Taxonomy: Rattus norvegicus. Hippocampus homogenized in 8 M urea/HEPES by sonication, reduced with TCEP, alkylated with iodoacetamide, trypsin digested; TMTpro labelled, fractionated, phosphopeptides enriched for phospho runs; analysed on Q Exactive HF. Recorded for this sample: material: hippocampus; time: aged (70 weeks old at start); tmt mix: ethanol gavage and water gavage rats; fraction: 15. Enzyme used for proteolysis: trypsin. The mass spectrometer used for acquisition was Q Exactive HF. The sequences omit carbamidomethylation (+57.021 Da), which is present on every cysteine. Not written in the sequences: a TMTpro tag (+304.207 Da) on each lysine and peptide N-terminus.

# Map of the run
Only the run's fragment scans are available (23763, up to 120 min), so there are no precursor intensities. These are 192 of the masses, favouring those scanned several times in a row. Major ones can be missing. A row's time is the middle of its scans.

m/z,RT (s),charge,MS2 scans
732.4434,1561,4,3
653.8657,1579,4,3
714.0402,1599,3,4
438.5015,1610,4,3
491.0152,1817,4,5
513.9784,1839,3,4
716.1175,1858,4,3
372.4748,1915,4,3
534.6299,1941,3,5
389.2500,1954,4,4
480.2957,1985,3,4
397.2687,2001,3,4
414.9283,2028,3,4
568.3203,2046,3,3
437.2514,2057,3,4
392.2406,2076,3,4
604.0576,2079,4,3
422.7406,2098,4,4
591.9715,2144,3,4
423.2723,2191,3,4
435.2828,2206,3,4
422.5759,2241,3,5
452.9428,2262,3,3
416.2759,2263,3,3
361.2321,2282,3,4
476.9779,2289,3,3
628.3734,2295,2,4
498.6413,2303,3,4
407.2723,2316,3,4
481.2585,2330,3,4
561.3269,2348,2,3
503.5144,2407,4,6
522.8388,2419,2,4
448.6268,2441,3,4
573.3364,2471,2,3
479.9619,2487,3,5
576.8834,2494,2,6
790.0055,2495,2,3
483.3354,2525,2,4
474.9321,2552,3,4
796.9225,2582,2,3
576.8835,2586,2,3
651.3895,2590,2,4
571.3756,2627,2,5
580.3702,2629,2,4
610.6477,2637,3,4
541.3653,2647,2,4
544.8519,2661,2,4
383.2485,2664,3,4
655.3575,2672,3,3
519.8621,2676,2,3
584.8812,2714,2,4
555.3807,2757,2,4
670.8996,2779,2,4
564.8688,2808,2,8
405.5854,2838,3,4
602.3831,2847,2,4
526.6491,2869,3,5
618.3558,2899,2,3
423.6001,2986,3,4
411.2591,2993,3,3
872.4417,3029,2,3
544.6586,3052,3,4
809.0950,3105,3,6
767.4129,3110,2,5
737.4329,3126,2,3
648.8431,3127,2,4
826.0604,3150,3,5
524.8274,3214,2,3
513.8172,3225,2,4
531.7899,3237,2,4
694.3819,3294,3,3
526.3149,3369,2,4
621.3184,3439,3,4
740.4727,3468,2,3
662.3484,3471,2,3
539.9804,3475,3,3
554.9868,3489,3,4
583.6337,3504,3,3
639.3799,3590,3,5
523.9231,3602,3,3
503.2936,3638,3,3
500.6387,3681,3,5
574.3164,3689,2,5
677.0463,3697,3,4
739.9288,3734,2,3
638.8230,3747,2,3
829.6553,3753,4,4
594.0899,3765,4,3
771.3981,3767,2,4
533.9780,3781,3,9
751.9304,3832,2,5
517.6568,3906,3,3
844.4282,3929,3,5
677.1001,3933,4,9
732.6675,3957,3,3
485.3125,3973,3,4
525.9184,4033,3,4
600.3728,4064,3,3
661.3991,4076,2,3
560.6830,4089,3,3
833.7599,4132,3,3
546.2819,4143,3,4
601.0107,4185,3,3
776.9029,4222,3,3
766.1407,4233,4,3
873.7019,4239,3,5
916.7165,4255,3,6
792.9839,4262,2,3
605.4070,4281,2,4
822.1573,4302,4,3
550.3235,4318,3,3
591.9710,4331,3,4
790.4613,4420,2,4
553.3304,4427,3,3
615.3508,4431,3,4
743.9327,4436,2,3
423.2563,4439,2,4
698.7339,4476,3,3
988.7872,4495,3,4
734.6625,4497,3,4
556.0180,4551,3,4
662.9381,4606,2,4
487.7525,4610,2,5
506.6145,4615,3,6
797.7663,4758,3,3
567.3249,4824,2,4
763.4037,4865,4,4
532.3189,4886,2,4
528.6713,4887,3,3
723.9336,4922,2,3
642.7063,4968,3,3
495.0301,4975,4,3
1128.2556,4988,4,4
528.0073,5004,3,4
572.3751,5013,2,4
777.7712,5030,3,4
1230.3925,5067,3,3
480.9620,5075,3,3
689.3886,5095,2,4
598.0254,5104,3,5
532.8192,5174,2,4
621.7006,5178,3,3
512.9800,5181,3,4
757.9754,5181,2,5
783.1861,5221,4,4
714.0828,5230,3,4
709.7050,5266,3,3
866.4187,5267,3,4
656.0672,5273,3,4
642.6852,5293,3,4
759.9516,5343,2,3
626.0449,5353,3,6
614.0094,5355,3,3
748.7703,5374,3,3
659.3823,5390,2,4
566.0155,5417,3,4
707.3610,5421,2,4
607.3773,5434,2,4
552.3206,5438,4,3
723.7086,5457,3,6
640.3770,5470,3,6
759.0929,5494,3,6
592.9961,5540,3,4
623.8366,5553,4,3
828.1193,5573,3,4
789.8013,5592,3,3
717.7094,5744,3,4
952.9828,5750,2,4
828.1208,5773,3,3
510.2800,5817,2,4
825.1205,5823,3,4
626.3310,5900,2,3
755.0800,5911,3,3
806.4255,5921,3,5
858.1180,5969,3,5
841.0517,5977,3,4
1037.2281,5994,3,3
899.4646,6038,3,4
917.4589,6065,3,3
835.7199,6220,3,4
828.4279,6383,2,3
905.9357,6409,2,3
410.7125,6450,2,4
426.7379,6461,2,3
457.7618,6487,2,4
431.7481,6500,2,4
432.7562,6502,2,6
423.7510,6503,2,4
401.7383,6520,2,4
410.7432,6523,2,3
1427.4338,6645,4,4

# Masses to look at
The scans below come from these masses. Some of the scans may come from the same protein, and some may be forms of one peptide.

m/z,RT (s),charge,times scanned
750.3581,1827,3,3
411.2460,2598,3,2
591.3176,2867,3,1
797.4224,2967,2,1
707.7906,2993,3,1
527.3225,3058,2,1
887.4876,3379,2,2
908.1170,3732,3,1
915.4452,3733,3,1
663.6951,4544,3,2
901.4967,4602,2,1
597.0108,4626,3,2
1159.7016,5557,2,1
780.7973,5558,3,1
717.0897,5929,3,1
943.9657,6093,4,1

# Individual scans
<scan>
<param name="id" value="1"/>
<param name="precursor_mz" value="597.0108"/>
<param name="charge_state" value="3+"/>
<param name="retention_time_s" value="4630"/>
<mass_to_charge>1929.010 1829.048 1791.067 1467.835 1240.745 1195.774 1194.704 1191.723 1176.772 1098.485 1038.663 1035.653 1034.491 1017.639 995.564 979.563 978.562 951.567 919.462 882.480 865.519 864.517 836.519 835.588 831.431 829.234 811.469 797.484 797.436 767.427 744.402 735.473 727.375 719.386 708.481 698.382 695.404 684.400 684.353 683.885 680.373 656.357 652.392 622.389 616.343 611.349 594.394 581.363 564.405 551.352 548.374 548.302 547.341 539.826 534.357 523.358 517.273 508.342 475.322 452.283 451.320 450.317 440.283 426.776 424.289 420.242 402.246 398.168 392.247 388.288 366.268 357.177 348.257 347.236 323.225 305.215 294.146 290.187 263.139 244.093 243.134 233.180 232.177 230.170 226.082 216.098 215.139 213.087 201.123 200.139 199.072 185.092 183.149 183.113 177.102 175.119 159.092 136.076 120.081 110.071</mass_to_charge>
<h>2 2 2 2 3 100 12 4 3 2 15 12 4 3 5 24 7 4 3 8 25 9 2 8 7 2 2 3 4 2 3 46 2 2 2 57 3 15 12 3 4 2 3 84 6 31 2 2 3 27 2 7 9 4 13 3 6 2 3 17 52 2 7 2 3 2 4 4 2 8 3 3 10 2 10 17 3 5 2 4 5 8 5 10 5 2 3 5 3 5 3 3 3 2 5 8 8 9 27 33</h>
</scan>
Matched peaks: 451.320 y1 +K; 611.349 y2 +C; 698.382 y3 +S; 811.469 y4 +I; 452.283 b1 +F; 551.352 b2 +V; 622.389 b3 +A; 735.473 b4 +L; 864.517 b5 +E; 978.562 b6 +N; 680.373 y3-H2O; 424.289 a1; 523.358 a2; 594.394 a3; 836.519 a5; 357.177 int LEN; 120.081 Imm-F; 305.215 tag ion
Possible sequences: {"FVALENISCK": "99%"}
Source protein: Nuclear protein localization protein 4 homolog (Nploc4, F1LQX9)

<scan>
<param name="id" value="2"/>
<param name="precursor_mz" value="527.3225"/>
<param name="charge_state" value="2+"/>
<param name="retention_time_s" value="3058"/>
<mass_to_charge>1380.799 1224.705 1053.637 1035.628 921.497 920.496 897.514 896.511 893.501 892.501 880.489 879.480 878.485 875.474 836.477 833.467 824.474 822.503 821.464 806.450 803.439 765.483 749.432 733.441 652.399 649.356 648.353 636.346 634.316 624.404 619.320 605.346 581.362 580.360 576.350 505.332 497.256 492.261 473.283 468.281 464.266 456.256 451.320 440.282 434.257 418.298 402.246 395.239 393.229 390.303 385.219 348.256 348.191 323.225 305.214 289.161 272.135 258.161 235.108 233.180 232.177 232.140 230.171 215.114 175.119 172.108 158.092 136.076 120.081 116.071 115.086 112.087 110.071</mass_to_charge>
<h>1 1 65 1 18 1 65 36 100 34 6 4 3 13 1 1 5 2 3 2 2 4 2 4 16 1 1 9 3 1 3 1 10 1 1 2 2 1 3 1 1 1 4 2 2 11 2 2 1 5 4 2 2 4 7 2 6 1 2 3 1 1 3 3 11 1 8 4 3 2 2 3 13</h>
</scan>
Matched peaks: 175.119 y1 +R; 232.140 y2 +G; 289.161 y3 +G; 402.246 y4 +L; 473.283 y5 +A; 636.346 y6 +Y; 418.298 b1 +I; 581.362 b2 +Y; 652.399 b3 +A; 765.483 b4 +L; 822.503 b5 +G; 158.092 y1-NH3; 215.114 y2-NH3; 272.135 y3-NH3; 385.219 y4-NH3; 456.256 y5-NH3; 619.320 y6-NH3; 390.303 a1; 624.404 a3; 1053.637 precursor; 112.087 Imm-R-NH3; 136.076 Imm-Y; 305.214 tag ion
Possible sequences: {"IYALGGR": "90%", "LYAIGGR": "10%"}
The sequence fits with Ile and with Leu.
Source protein: Kelch-like family member 26 (Klhl26, A0ABK0LIM8)

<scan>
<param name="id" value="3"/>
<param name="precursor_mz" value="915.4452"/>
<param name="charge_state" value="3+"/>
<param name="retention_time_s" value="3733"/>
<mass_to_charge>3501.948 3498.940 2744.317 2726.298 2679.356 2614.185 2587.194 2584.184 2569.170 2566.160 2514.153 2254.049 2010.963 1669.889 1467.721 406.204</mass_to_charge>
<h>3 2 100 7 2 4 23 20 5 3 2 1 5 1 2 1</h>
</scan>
Matched peaks: 406.204 y4; 2254.049 y20; 2744.317 precursor
Possible sequences: {"GEQDLISNGQQVLVCNQEGSSR plus a sodium ion in place of a proton (+21.982 Da), site not determined": "40%", "other": "60%"}
Source protein: ATP-dependent (S)-NAD(P)H-hydrate dehydratase (Naxd, D4AAT7), if the peptide is right

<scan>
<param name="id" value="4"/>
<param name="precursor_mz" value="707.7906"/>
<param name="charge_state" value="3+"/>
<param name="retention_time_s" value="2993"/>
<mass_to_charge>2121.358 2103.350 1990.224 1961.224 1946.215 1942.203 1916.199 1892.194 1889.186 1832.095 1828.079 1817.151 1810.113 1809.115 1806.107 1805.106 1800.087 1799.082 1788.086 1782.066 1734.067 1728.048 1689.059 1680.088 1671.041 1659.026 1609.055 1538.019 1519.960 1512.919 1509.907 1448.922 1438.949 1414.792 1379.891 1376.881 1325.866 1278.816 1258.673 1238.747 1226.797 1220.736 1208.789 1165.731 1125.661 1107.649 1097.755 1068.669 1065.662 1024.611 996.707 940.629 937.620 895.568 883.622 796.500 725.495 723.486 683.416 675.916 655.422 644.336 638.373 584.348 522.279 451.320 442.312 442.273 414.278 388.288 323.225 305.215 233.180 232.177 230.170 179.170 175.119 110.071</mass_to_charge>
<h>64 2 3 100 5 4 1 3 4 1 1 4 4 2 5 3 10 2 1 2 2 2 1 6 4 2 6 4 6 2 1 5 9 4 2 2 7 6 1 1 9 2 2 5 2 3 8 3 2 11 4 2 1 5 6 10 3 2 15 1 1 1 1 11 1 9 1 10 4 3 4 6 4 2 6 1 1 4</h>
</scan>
Matched peaks: 451.320 y1 +K; 883.622 y2 +K; 442.312 y2^2; 996.707 y3 +I; 1097.755 y4 +T; 1226.797 y5 +E; 1325.866 y6 +V; 1438.949 y7 +L; 1538.019 y8 +V; 1609.055 y9 +A; 1680.088 y10 +A; 442.273 b1 +H; 584.348 b3 +AA; 683.416 b4 +V; 796.500 b5 +L; 895.568 b6 +V; 1024.611 b7 +E; 1125.661 b8 +T; 1238.747 b9 +I; 1671.041 b10 +K; 1208.789 y5-H2O; 1107.649 b8-H2O; 1220.736 b9-H2O; 414.278 a1; 655.422 a4; 2121.358 precursor; 110.071 Imm-H; 305.215 tag ion
Possible sequences: {"HAAVLVETIKK": "99%"}
Source protein: CLIP-associating protein 2 (Clasp2, Q99JD4)

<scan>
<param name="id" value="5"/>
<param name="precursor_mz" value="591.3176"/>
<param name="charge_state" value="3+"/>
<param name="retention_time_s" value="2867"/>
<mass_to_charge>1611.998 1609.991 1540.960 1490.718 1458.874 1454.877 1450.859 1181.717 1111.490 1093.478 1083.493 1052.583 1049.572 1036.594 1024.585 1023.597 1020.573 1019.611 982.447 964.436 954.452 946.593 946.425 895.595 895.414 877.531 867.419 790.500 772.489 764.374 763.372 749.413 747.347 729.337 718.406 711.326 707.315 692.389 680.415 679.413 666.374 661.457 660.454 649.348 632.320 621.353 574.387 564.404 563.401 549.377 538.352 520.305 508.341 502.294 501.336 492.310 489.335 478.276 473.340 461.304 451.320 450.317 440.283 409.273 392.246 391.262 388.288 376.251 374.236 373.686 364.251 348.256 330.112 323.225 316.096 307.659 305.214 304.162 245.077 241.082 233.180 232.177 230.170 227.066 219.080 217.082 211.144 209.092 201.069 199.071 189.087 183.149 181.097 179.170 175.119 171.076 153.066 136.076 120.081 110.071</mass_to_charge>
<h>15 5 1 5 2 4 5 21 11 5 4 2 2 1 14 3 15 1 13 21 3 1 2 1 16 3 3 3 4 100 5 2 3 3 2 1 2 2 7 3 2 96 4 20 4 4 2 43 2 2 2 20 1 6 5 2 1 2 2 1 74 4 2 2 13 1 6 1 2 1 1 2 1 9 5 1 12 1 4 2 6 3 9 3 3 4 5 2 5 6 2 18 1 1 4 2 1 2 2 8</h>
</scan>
Matched peaks: 451.320 y1 +K; 564.404 y2 +L; 661.457 y3 +P; 790.500 y4 +E; 877.531 y5 +S; 392.246 b1 +S; 520.305 b2 +Q; 649.348 b3 +E; 764.374 b4 +D; 895.414 b5 +M; 982.447 b6 +S; 1111.490 b7 +E; 772.489 y4-H2O; 502.294 b2-H2O; 632.320 b3-NH3; 747.347 b4-NH3; 964.436 b6-H2O; 1093.478 b7-H2O; 364.251 a1; 492.310 a2; 621.353 a3; 867.419 a5; 954.452 a6; 1083.493 a7; 183.149 int PL-CO; 189.087 int SE-CO; 199.071 int SE-H2O; 201.069 int MS-H2O; 211.144 int PL; 217.082 int SE; 219.080 int MS; 227.066 int ED-H2O; 245.077 int ED; 305.214 tag ion
Possible sequences: {"SQEDMSEPLK": "99%"}
Source protein: CLIP-associating protein 2 (Clasp2, Q99JD4)

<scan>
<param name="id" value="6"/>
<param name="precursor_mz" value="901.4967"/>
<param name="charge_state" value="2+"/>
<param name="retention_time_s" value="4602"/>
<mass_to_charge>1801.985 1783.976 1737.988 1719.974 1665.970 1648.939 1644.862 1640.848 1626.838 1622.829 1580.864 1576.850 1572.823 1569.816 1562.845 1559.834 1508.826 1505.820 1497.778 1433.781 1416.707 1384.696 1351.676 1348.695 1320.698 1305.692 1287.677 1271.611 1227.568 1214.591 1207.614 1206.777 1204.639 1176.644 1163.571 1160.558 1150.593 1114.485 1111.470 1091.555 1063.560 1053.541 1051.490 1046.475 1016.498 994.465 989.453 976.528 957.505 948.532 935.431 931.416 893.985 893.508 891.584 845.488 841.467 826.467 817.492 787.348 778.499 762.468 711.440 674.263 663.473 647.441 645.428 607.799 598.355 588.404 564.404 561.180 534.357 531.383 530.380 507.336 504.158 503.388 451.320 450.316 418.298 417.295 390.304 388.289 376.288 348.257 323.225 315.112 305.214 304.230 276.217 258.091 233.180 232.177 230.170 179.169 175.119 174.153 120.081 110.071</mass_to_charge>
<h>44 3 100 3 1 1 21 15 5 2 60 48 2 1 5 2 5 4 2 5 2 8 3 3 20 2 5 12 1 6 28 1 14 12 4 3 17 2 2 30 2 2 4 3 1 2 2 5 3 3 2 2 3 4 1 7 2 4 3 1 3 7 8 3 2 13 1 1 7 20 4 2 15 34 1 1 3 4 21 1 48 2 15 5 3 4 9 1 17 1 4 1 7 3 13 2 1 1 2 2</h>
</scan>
Matched peaks: 451.320 y1 +K; 598.355 y2 +M(ox); 711.440 y3 +I; 826.467 y4 +D; 957.505 y5 +M; 1214.591 y7 +PC; 607.799 y7^2; 1271.611 y8 +G; 1384.696 y9 +L; 418.298 b1 +L; 531.383 b2 +L; 588.404 b3 +G; 845.488 b5 +PC; 976.528 b6 +M; 1091.555 b7 +D; 1204.639 b8 +I; 1351.676 b9 +M(ox); 534.357 y2-CH4SO; 647.441 y3-CH4SO; 762.468 y4-CH4SO; 893.508 y5-CH4SO; 1053.541 y6-CH4SO; 1150.593 y7-CH4SO; 1207.614 y8-CH4SO; 1320.698 y9-CH4SO; 1287.677 b9-CH4SO; 390.304 a1; 503.388 a2; 817.492 a5; 948.532 a6; 1063.560 a7; 1176.644 a8; 1801.985 precursor; 315.112 int GPC; 504.158 int PCMD; 305.214 tag ion
Possible sequences: {"LLGPCMDIM(ox)K": "99%"}
Source protein: cAMP-dependent protein kinase type II-alpha regulatory subunit (Prkar2a, P12368)

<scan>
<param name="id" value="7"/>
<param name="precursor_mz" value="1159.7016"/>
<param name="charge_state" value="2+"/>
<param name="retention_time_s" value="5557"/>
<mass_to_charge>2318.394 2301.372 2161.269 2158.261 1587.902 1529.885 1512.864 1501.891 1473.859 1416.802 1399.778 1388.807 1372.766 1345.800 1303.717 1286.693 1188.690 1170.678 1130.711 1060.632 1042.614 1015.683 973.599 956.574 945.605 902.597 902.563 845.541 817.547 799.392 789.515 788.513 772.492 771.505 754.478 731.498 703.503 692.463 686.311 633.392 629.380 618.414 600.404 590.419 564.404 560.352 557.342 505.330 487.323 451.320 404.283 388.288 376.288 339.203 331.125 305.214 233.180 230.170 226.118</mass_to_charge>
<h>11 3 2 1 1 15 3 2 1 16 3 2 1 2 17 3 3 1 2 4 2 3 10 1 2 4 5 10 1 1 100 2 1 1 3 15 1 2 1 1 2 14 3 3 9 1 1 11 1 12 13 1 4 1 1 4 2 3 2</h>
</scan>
Matched peaks: 451.320 y1 +K; 564.404 y2 +L; 692.463 y3 +Q; 789.515 y4 +P; 902.597 y5 +I; 1015.683 y6 +L; 1130.711 y7 +D; 1345.800 y9 +SQ; 1473.859 y11 +GA; 1587.902 y12 +N; 404.283 b1 +V; 505.330 b2 +T; 618.414 b3 +I; 731.498 b4 +L; 845.541 b5 +N; 902.563 b6 +G; 973.599 b7 +A; 1060.632 b8 +S; 1188.690 b9 +Q; 1303.717 b10 +D; 1416.802 b11 +L; 1529.885 b12 +I; 771.505 y4-H2O; 772.492 y4-NH3; 487.323 b2-H2O; 600.404 b3-H2O; 956.574 b7-NH3; 1042.614 b8-H2O; 1170.678 b9-H2O; 1286.693 b10-NH3; 1399.778 b11-NH3; 1512.864 b12-NH3; 376.288 a1; 590.419 a3; 703.503 a4; 817.547 a5; 945.605 a7; 1388.807 a11; 1501.891 a12; 2318.394 precursor; 226.118 int PQ; 331.125 int SQD; 339.203 int IPQ; 305.214 tag ion
Possible sequences: {"VTILNGASQDLIPQLK": "99%"}
Source protein: Catechol O-methyltransferase (Comt, P22734)

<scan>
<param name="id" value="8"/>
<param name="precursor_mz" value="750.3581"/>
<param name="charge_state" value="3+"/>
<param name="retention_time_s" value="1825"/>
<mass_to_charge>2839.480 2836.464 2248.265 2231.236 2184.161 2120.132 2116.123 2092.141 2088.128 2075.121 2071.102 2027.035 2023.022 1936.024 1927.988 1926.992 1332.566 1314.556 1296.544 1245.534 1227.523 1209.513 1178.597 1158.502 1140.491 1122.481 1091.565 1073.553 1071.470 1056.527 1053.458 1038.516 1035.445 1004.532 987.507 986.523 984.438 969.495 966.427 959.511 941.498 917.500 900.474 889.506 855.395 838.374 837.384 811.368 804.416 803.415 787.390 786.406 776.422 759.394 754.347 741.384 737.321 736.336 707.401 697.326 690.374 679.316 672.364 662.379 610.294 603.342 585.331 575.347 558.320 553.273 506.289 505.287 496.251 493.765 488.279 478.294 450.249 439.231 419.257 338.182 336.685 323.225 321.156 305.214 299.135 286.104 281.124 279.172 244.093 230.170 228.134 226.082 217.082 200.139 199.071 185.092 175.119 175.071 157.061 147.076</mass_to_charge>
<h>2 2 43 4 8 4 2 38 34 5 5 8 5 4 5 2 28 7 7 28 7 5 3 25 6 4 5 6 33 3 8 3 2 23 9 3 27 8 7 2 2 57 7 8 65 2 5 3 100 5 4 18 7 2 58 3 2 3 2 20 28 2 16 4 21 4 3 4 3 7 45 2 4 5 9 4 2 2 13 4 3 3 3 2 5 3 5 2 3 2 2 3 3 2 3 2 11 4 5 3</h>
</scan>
Matched peaks: 175.119 y1 +R; 338.182 y2 +Y; 439.231 y3 +T; 496.251 y4 +G; 553.273 y5 +G; 610.294 y6 +G; 697.326 y7 +S; 754.347 y8 +G; 855.395 y9 +T; 984.438 y10 +E; 1071.470 y11 +S; 1158.502 y12 +S; 1245.534 y13 +S; 1332.566 y14 +S; 419.257 b1 +N; 506.289 b2 +S; 603.342 b3 +P; 690.374 b4 +S; 804.416 b5 +N; 917.500 b6 +L; 1004.532 b7 +S; 1091.565 b8 +S; 1178.597 b9 +S; 321.156 y2-NH3; 679.316 y7-H2O; 736.336 y8-H2O; 737.321 y8-NH3; 837.384 y9-H2O; 838.374 y9-NH3; 966.427 y10-H2O; 1053.458 y11-H2O; 1140.491 y12-H2O; 1227.523 y13-H2O; 1314.556 y14-H2O; 488.279 b2-H2O; 585.331 b3-H2O; 672.364 b4-H2O; 786.406 b5-H2O; 787.390 b5-NH3; 900.474 b6-NH3; 986.523 b7-H2O; 987.507 b7-NH3; 1073.553 b8-H2O; 478.294 a2; 575.347 a3; 662.379 a4; 776.422 a5; 889.506 a6; 147.076 int SS-CO; 157.061 int SS-H2O; 175.071 int SS; 185.092 int SP; 199.071 int SE-H2O; 200.139 int NL-CO; 217.082 int SE; 228.134 int NL; 281.124 int PSN-H2O; 299.135 int PSN; 305.214 tag ion
Possible sequences: {"NSPSNLSSSSETGSGGGTYR": "99%"}
Source protein: Signal-induced proliferation-associated 1-like protein 1 (Sipa1l1, O35412)

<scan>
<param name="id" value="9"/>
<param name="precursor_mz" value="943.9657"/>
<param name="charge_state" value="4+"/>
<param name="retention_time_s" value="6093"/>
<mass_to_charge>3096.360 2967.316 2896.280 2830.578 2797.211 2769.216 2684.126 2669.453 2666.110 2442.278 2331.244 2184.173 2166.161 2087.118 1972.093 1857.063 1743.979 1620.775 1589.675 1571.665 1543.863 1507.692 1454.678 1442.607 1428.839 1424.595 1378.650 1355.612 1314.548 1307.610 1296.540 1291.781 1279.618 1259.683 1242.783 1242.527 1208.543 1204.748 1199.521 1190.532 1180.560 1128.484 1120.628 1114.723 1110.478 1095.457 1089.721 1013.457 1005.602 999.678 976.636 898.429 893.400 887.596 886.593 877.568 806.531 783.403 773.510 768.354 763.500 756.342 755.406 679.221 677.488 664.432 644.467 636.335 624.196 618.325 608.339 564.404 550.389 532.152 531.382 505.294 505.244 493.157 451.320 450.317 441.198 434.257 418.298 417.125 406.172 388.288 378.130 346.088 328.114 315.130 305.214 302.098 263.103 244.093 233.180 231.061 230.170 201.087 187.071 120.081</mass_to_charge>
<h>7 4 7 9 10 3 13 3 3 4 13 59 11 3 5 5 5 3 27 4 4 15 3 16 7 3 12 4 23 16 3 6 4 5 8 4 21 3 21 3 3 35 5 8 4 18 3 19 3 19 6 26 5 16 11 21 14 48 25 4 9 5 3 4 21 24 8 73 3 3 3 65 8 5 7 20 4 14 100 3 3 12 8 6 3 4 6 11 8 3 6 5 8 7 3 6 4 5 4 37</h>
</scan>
Matched peaks: 451.320 y1 +K; 564.404 y2 +L; 677.488 y3 +L; 806.531 y4 +E; 877.568 y5 +A; 976.636 y6 +V; 1089.721 y7 +L; 1204.748 y8 +D; 1291.781 y9 +S; 1428.839 y10 +H; 1543.863 y11 +D; 1743.979 y13 +SL; 1857.063 y14 +L; 1972.093 y15 +D; 2087.118 y16 +D; 2184.173 y17 +P; 2331.244 y18 +F; 434.257 b1 +E; 505.294 b2 +A; 636.335 b3 +M; 783.403 b4 +F; 898.429 b5 +D; 1013.457 b6 +D; 1128.484 b7 +D; 1199.521 b8 +A; 1314.548 b9 +D; 1442.607 b10 +Q; 1589.675 b11 +F; 2684.126 b21; 2797.211 b22 +L; 2896.280 b23 +V; 2967.316 b24 +A; 3096.360 b25 +E; 2166.161 y17-H2O; 2442.278 y19-NH3; 618.325 b3-H2O; 1110.478 b7-H2O; 1296.540 b9-H2O; 1424.595 b10-H2O; 1571.665 b11-H2O; 2666.110 b21-H2O; 608.339 a3; 755.406 a4; 2769.216 a22; 187.071 int DA; 201.087 int AE; 231.061 int DD; 244.093 int DQ; 263.103 int FD; 302.098 int DDA; 315.130 int ADQ; 328.114 int PDD; 346.088 int DDD; 378.130 int FDD; 417.125 int DDDA; 441.198 int PDDL; 493.157 int FDDD; 120.081 Imm-F; 305.214 tag ion
Possible sequences: {"EAMFDDDADQFPDDLSLDHSDLVAELLK": "99%"}
Source protein: CLIP-associating protein 2 (Clasp2, Q99JD4)

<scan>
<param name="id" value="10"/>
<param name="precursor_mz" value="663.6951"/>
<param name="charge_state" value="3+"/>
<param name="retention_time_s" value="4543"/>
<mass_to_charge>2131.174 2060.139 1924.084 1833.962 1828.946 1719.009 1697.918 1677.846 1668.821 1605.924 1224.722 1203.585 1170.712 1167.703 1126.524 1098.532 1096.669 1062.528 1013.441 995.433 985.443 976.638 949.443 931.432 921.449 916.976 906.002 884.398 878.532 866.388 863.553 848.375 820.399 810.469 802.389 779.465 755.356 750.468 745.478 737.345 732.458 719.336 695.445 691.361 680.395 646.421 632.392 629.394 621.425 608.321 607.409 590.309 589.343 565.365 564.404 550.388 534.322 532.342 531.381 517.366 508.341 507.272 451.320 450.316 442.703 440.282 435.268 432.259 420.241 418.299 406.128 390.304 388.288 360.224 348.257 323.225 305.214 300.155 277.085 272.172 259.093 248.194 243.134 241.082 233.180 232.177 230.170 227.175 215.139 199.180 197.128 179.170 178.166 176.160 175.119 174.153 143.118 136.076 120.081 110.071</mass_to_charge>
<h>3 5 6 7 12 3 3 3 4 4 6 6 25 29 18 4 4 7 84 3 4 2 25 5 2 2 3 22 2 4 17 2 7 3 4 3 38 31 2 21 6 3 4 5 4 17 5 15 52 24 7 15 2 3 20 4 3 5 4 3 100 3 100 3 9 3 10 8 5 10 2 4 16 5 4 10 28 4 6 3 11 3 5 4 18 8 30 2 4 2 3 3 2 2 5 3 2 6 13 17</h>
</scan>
Matched peaks: 451.320 y1 +K; 564.404 y2 +L; 621.425 y3 +G; 750.468 y4 +E; 863.553 y5 +L; 976.638 y6 +I; 420.241 b1 +D; 507.272 b2 +S; 608.321 b3 +T; 755.356 b4 +M(ox); 884.398 b5 +E; 1013.441 b6 +E; 1126.524 b7 +I; 732.458 y4-H2O; 590.309 b3-H2O; 691.361 b4-CH4SO; 737.345 b4-H2O; 820.399 b5-CH4SO; 866.388 b5-H2O; 949.443 b6-CH4SO; 995.433 b6-H2O; 1062.528 b7-CH4SO; 985.443 a6; 1098.532 a7; 199.180 int IL-CO; 215.139 int EI-CO; 227.175 int IL; 241.082 int EE-H2O; 243.134 int EI; 259.093 int EE; 277.085 int M(ox)E; 300.155 int LEG; 406.128 int M(ox)EE; 305.214 tag ion
Possible sequences: {"DSTM(ox)EEILEGLK": "99%"}
Source protein: Serine protease inhibitor A3L (Serpina3l, P05544)

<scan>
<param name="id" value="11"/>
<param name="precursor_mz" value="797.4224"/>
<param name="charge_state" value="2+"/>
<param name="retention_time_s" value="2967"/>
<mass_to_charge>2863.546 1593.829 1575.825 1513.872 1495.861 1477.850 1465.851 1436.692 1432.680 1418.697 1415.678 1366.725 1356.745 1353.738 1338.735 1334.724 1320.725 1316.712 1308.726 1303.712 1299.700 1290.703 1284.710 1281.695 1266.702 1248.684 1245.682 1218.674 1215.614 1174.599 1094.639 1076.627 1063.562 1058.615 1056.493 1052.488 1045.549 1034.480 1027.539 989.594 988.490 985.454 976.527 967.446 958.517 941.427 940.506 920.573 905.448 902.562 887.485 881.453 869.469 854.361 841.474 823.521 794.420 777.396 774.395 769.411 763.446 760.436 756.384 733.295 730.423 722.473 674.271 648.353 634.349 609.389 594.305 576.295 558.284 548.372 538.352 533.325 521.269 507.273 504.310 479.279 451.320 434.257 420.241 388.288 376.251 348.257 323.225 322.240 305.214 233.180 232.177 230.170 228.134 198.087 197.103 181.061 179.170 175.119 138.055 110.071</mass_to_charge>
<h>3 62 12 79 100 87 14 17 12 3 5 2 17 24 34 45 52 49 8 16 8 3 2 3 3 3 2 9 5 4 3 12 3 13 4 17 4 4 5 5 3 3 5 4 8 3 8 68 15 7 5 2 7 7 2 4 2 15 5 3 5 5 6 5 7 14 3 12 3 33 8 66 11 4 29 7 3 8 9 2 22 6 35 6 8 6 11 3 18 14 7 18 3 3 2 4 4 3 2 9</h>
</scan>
Matched peaks: 451.320 y1 +K; 538.352 y2 +S; 609.389 y3 +A; 722.473 y4 +L; 823.521 y5 +T; 920.573 y6 +P; 1174.599 y8 +SS(ph); 420.241 b1 +D; 507.273 b2 +S; 674.271 b3 +S(ph); 985.454 b6 +PTL; 1056.493 b7 +A; 902.562 y6-H2O; 989.594 y7-H3PO4; 1076.627 y8-H3PO4; 576.295 b3-H3PO4; 774.395 b5-H3PO4; 854.361 b5-H2O; 887.485 b6-H3PO4; 967.446 b6-H2O; 958.517 b7-H3PO4; 1045.549 b8-H3PO4; 479.279 a2; 1593.829 precursor; 305.214 tag ion
Possible sequences: {"DSS(ph)PTLASK": "99%"}
Source protein: Signal-induced proliferation-associated 1-like protein 1 (Sipa1l1, O35412)

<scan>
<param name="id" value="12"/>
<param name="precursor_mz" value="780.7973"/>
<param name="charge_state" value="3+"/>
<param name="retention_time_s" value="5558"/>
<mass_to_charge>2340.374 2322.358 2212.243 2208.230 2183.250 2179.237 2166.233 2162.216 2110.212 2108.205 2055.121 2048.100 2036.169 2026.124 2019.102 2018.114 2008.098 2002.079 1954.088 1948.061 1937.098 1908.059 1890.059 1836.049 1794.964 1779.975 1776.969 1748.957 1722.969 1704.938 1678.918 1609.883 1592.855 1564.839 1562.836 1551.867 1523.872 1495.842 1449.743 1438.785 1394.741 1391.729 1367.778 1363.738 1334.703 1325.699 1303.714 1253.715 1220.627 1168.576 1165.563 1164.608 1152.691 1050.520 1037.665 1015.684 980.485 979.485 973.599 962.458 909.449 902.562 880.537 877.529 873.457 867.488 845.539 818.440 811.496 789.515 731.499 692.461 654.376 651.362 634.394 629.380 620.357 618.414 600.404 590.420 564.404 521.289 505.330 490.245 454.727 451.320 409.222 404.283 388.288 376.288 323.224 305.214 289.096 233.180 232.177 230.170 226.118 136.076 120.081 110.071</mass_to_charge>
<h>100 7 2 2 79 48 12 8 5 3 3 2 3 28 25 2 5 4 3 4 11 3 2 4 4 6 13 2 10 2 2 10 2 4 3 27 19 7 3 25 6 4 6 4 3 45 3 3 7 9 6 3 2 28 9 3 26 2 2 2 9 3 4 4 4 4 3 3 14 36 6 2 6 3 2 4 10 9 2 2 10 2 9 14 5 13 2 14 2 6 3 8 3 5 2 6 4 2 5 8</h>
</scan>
Relative to scan 7, the neutral mass is about 21.98 Da heavier. Shared peaks include that scan's b5, b6, b7, y1, y2, y3, y4 and y6. Shifted by that mass: scan 7's b10 to 1325.699, b11 to 1438.785, b12 to 1551.867, y7 to 1152.691, y9 to 1367.778.
Matched peaks: 451.320 y1 +K; 564.404 y2 +L; 692.461 y3 +Q; 789.515 y4 +P; 1015.684 y6 +LI; 1152.691 y7 +D(na); 1367.778 y9 +SQ; 1495.842 y11 +GA; 1609.883 y12 +N; 1722.969 y13 +L; 1836.049 y14 +I; 1937.098 y15 +T; 404.283 b1 +V; 505.330 b2 +T; 618.414 b3 +I; 731.499 b4 +L; 845.539 b5 +N; 902.562 b6 +G; 973.599 b7 +A; 1325.699 b10 +SQD(na); 1438.785 b11 +L; 1551.867 b12 +I; 1776.969 b14 +PQ; 1890.059 b15 +L; 1592.855 y12-NH3; 600.404 b3-H2O; 376.288 a1; 590.420 a3; 1523.872 a12; 2340.374 precursor; 305.214 tag ion
Possible sequences: {"VTILNGASQDLIPQLK + a sodium ion in place of a proton (+21.982 Da) (site open)": "90%"}
Source protein: Catechol O-methyltransferase (Comt, P22734)

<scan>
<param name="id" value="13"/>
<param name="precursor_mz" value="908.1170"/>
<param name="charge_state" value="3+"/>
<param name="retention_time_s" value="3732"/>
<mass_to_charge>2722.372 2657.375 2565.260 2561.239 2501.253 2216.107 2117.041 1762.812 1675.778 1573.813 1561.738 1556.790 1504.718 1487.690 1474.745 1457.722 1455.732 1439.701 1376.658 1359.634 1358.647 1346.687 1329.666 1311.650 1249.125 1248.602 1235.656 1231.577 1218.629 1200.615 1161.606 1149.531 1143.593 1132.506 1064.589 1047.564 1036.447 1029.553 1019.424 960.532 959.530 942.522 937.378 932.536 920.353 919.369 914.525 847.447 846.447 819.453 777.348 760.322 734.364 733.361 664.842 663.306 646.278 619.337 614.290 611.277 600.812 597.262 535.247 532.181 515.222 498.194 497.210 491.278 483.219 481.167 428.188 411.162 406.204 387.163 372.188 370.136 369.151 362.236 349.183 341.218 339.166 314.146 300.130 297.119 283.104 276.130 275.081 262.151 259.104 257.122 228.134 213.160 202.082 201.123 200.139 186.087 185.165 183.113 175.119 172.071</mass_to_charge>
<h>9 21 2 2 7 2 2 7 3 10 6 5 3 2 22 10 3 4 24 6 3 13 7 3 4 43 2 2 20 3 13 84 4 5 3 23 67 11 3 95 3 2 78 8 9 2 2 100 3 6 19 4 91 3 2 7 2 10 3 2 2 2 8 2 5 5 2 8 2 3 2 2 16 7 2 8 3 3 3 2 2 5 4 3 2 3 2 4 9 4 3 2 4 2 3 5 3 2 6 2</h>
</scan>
Matched peaks: 175.119 y1 +R; 262.151 y2 +S; 349.183 y3 +S; 406.204 y4 +G; 535.247 y5 +E; 663.306 y6 +Q; 777.348 y7 +N; 937.378 y8 +C; 1036.447 y9 +V; 1149.531 y10 +L; 1248.602 y11 +V; 1376.658 y12 +Q; 1504.718 y13 +Q; 1561.738 y14 +G; 1675.778 y15 +N; 1762.812 y16 +S; 362.236 b1 +G; 491.278 b2 +E; 619.337 b3 +Q; 734.364 b4 +D; 847.447 b5 +L; 960.532 b6 +I; 1047.564 b7 +S; 1161.606 b8 +N; 1218.629 b9 +G; 1346.687 b10 +Q; 1474.745 b11 +Q; 1573.813 b12 +V; 646.278 y6-NH3; 760.322 y7-NH3; 919.369 y8-H2O; 920.353 y8-NH3; 1019.424 y9-NH3; 1132.506 y10-NH3; 1231.577 y11-NH3; 1358.647 y12-H2O; 1359.634 y12-NH3; 1487.690 y13-NH3; 942.522 b6-H2O; 1029.553 b7-H2O; 1143.593 b8-H2O; 1200.615 b9-H2O; 1329.666 b10-NH3; 1457.722 b11-NH3; 1556.790 b12-NH3; 819.453 a5; 932.536 a6; 172.071 int NG; 183.113 int IS-H2O; 185.165 int VL-CO; 186.087 int GQ; 200.139 int QV-CO; 201.123 int IS; 202.082 int SN; 213.160 int VL; 228.134 int QV; 257.122 int QQ; 259.104 int SNG; 275.081 int CN; 300.130 int NGQ; 314.146 int GQQ; 341.218 int QVL; 372.188 int ISNG; 387.163 int SNGQ; 428.188 int NGQQ; 532.181 int CNQE
Possible sequences: {"GEQDLISNGQQVLVCNQEGSSR": "99%"}
Source protein: ATP-dependent (S)-NAD(P)H-hydrate dehydratase (Naxd, D4AAT7)

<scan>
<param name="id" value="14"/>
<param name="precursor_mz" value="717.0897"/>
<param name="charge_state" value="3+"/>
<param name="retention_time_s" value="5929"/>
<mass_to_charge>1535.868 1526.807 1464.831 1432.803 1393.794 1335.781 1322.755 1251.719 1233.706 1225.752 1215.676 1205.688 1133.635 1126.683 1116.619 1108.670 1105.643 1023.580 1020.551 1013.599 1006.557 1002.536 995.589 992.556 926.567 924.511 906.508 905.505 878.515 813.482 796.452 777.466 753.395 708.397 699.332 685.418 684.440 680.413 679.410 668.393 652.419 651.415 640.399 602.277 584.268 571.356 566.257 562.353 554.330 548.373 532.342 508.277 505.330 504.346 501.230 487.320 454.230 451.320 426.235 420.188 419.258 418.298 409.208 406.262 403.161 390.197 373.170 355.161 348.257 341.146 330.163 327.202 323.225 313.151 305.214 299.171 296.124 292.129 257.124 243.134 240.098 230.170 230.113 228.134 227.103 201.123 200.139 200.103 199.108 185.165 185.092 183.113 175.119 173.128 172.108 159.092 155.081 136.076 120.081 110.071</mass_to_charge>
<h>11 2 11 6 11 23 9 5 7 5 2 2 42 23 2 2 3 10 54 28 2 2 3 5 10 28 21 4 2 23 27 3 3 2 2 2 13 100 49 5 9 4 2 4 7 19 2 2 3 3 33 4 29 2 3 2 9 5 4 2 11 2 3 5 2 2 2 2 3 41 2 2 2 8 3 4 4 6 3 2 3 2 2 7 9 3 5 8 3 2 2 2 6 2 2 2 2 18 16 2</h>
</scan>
Matched peaks: 175.119 y1 +R; 571.356 y5; 684.440 y6 +L; 813.482 y7 +E; 926.567 y8 +L; 1013.599 y9 +S; 1126.683 y10 +L; 1225.752 y11 +V; 406.262 b1 +T; 505.330 b2 +V; 668.393 b3 +Y; 796.452 b4 +Q; 924.511 b5 +Q; 1023.580 b6 +V; 554.330 y5-NH3; 995.589 y9-H2O; 1108.670 y10-H2O; 1464.831 y13-NH3; 487.320 b2-H2O; 906.508 b5-H2O; 1006.557 b6-NH3; 1205.688 b8-H2O; 640.399 a3; 420.188 int YQQ; 136.076 Imm-Y; 305.214 tag ion
Possible sequences: {"TVYQQVLSLELPSVLR": "99%"}
Source protein: Non-lysosomal glucosylceramidase (Gba2, Q5M868)

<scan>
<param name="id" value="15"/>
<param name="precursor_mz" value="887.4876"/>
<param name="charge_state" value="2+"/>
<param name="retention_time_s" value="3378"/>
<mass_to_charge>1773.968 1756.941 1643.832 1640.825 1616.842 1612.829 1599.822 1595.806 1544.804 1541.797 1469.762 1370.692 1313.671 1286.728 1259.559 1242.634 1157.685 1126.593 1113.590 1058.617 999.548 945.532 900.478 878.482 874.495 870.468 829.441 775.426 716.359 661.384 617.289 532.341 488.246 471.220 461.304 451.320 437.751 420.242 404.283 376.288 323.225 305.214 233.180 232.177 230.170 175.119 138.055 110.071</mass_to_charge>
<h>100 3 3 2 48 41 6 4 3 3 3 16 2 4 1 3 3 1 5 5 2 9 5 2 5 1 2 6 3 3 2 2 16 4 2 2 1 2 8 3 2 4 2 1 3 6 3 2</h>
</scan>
Matched peaks: 175.119 y1 +R; 488.246 y4 +PSE; 617.289 y5 +E; 716.359 y6 +V; 829.441 y7 +I; 900.478 y8 +A; 999.548 y9 +V; 1113.590 y10 +N; 1242.634 y11 +E; 1313.671 y12 +A; 1370.692 y13 +G; 404.283 b1 +V; 461.304 b2 +G; 532.341 b3 +A; 661.384 b4 +E; 775.426 b5 +N; 874.495 b6 +V; 945.532 b7 +A; 1058.617 b8 +I; 1157.685 b9 +V; 1286.728 b10 +E; 471.220 y4-NH3; 376.288 a1; 878.482 precursor-H2O^2; 1773.968 precursor; 305.214 tag ion
Possible sequences: {"VGAENVAIVEPSER": "99%"}
Source protein: Sulfide:quinone oxidoreductase, mitochondrial (Sqor, A0A9K3Y7D1)

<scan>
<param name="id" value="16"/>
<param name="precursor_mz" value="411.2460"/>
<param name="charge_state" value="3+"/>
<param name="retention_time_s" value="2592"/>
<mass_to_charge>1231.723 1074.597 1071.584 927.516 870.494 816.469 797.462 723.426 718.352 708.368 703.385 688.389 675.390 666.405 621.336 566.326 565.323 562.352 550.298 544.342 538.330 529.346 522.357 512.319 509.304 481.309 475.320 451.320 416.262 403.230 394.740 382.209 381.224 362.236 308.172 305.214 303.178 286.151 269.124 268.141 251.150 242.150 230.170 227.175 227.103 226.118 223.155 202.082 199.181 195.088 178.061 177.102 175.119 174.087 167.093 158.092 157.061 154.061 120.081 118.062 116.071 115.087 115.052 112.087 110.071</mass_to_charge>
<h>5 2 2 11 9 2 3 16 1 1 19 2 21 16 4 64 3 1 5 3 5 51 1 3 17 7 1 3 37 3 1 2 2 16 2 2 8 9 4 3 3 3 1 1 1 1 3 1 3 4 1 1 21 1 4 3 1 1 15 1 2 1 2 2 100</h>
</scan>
Matched peaks: 175.119 y1 +R; 303.178 y2 +Q; 416.262 y3 +L; 529.346 y4 +L; 666.405 y5 +H; 723.426 y6 +G; 870.494 y7 +F; 362.236 b1 +G; 509.304 b2 +F; 566.326 b3 +G; 703.385 b4 +H; 816.469 b5 +L; 158.092 y1-NH3; 286.151 y2-NH3; 512.319 y4-NH3; 481.309 a2; 538.330 a3; 675.390 a4; 1231.723 precursor; 167.093 int GH-CO; 195.088 int GH; 199.181 int LL-CO; 223.155 int HL-CO; 227.175 int LL; 242.150 int LQ; 251.150 int HL; 308.172 int GHL; 110.071 Imm-H; 112.087 Imm-R-NH3; 120.081 Imm-F; 305.214 tag ion
Possible sequences: {"GFGHLLQR": "99%"}
Source protein: Serine protease inhibitor A3L (Serpina3l, P05544) (or a close relative)

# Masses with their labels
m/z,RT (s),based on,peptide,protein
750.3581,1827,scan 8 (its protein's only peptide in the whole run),NSPSNLSSSSETGSGGGTYR,Sipa1l1 (rests on one peptide)
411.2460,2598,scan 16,GFGHLLQR,Serpina3l (or a close relative)
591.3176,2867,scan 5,SQEDMSEPLK,Clasp2
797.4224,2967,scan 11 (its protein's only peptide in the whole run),DSS(ph)PTLASK,Sipa1l1 (rests on one peptide)
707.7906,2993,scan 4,HAAVLVETIKK,Clasp2
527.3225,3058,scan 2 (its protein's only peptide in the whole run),IYALGGR,Klhl26 (rests on one peptide)
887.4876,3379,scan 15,VGAENVAIVEPSER,Sqor
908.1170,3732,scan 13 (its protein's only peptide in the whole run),GEQDLISNGQQVLVCNQEGSSR,Naxd (rests on one peptide)
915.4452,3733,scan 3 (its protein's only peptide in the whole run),"GEQDLISNGQQVLVCNQEGSSR, carrying a sodium ion in place of a proton (+21.982 Da) at an undetermined site (only a guess)","Naxd, if the peptide is right (rests on one peptide)"
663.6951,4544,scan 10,DSTM(ox)EEILEGLK,Serpina3l
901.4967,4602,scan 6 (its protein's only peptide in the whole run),LLGPCMDIM(ox)K,Prkar2a (rests on one peptide)
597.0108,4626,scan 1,FVALENISCK,Nploc4
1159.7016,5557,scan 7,VTILNGASQDLIPQLK,Comt
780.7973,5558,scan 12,"VTILNGASQDLIPQLK, carrying a sodium ion in place of a proton (+21.982 Da) at an undetermined site",Comt
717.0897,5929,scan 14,TVYQQVLSLELPSVLR,Gba2
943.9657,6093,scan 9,EAMFDDDADQFPDDLSLDHSDLVAELLK,Clasp2

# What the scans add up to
- Scans 4, 5 and 9: 3 peptides of CLIP-associating protein 2 (Clasp2, Q99JD4). These scans cover residues 257-267, 947-956 and 1030-1057 of its 1286 residues.
- Scans 8 and 11: 2 peptides of Signal-induced proliferation-associated 1-like protein 1 (Sipa1l1, O35412). These scans cover residues 1187-1206 and 1750-1758 of its 1822 residues.
- Scans 10 and 16: 2 peptides of Serine protease inhibitor A3L (Serpina3l, P05544). These scans cover residues 89-100 and 114-121 of its 413 residues. 1 of the peptides could also come from a close relative.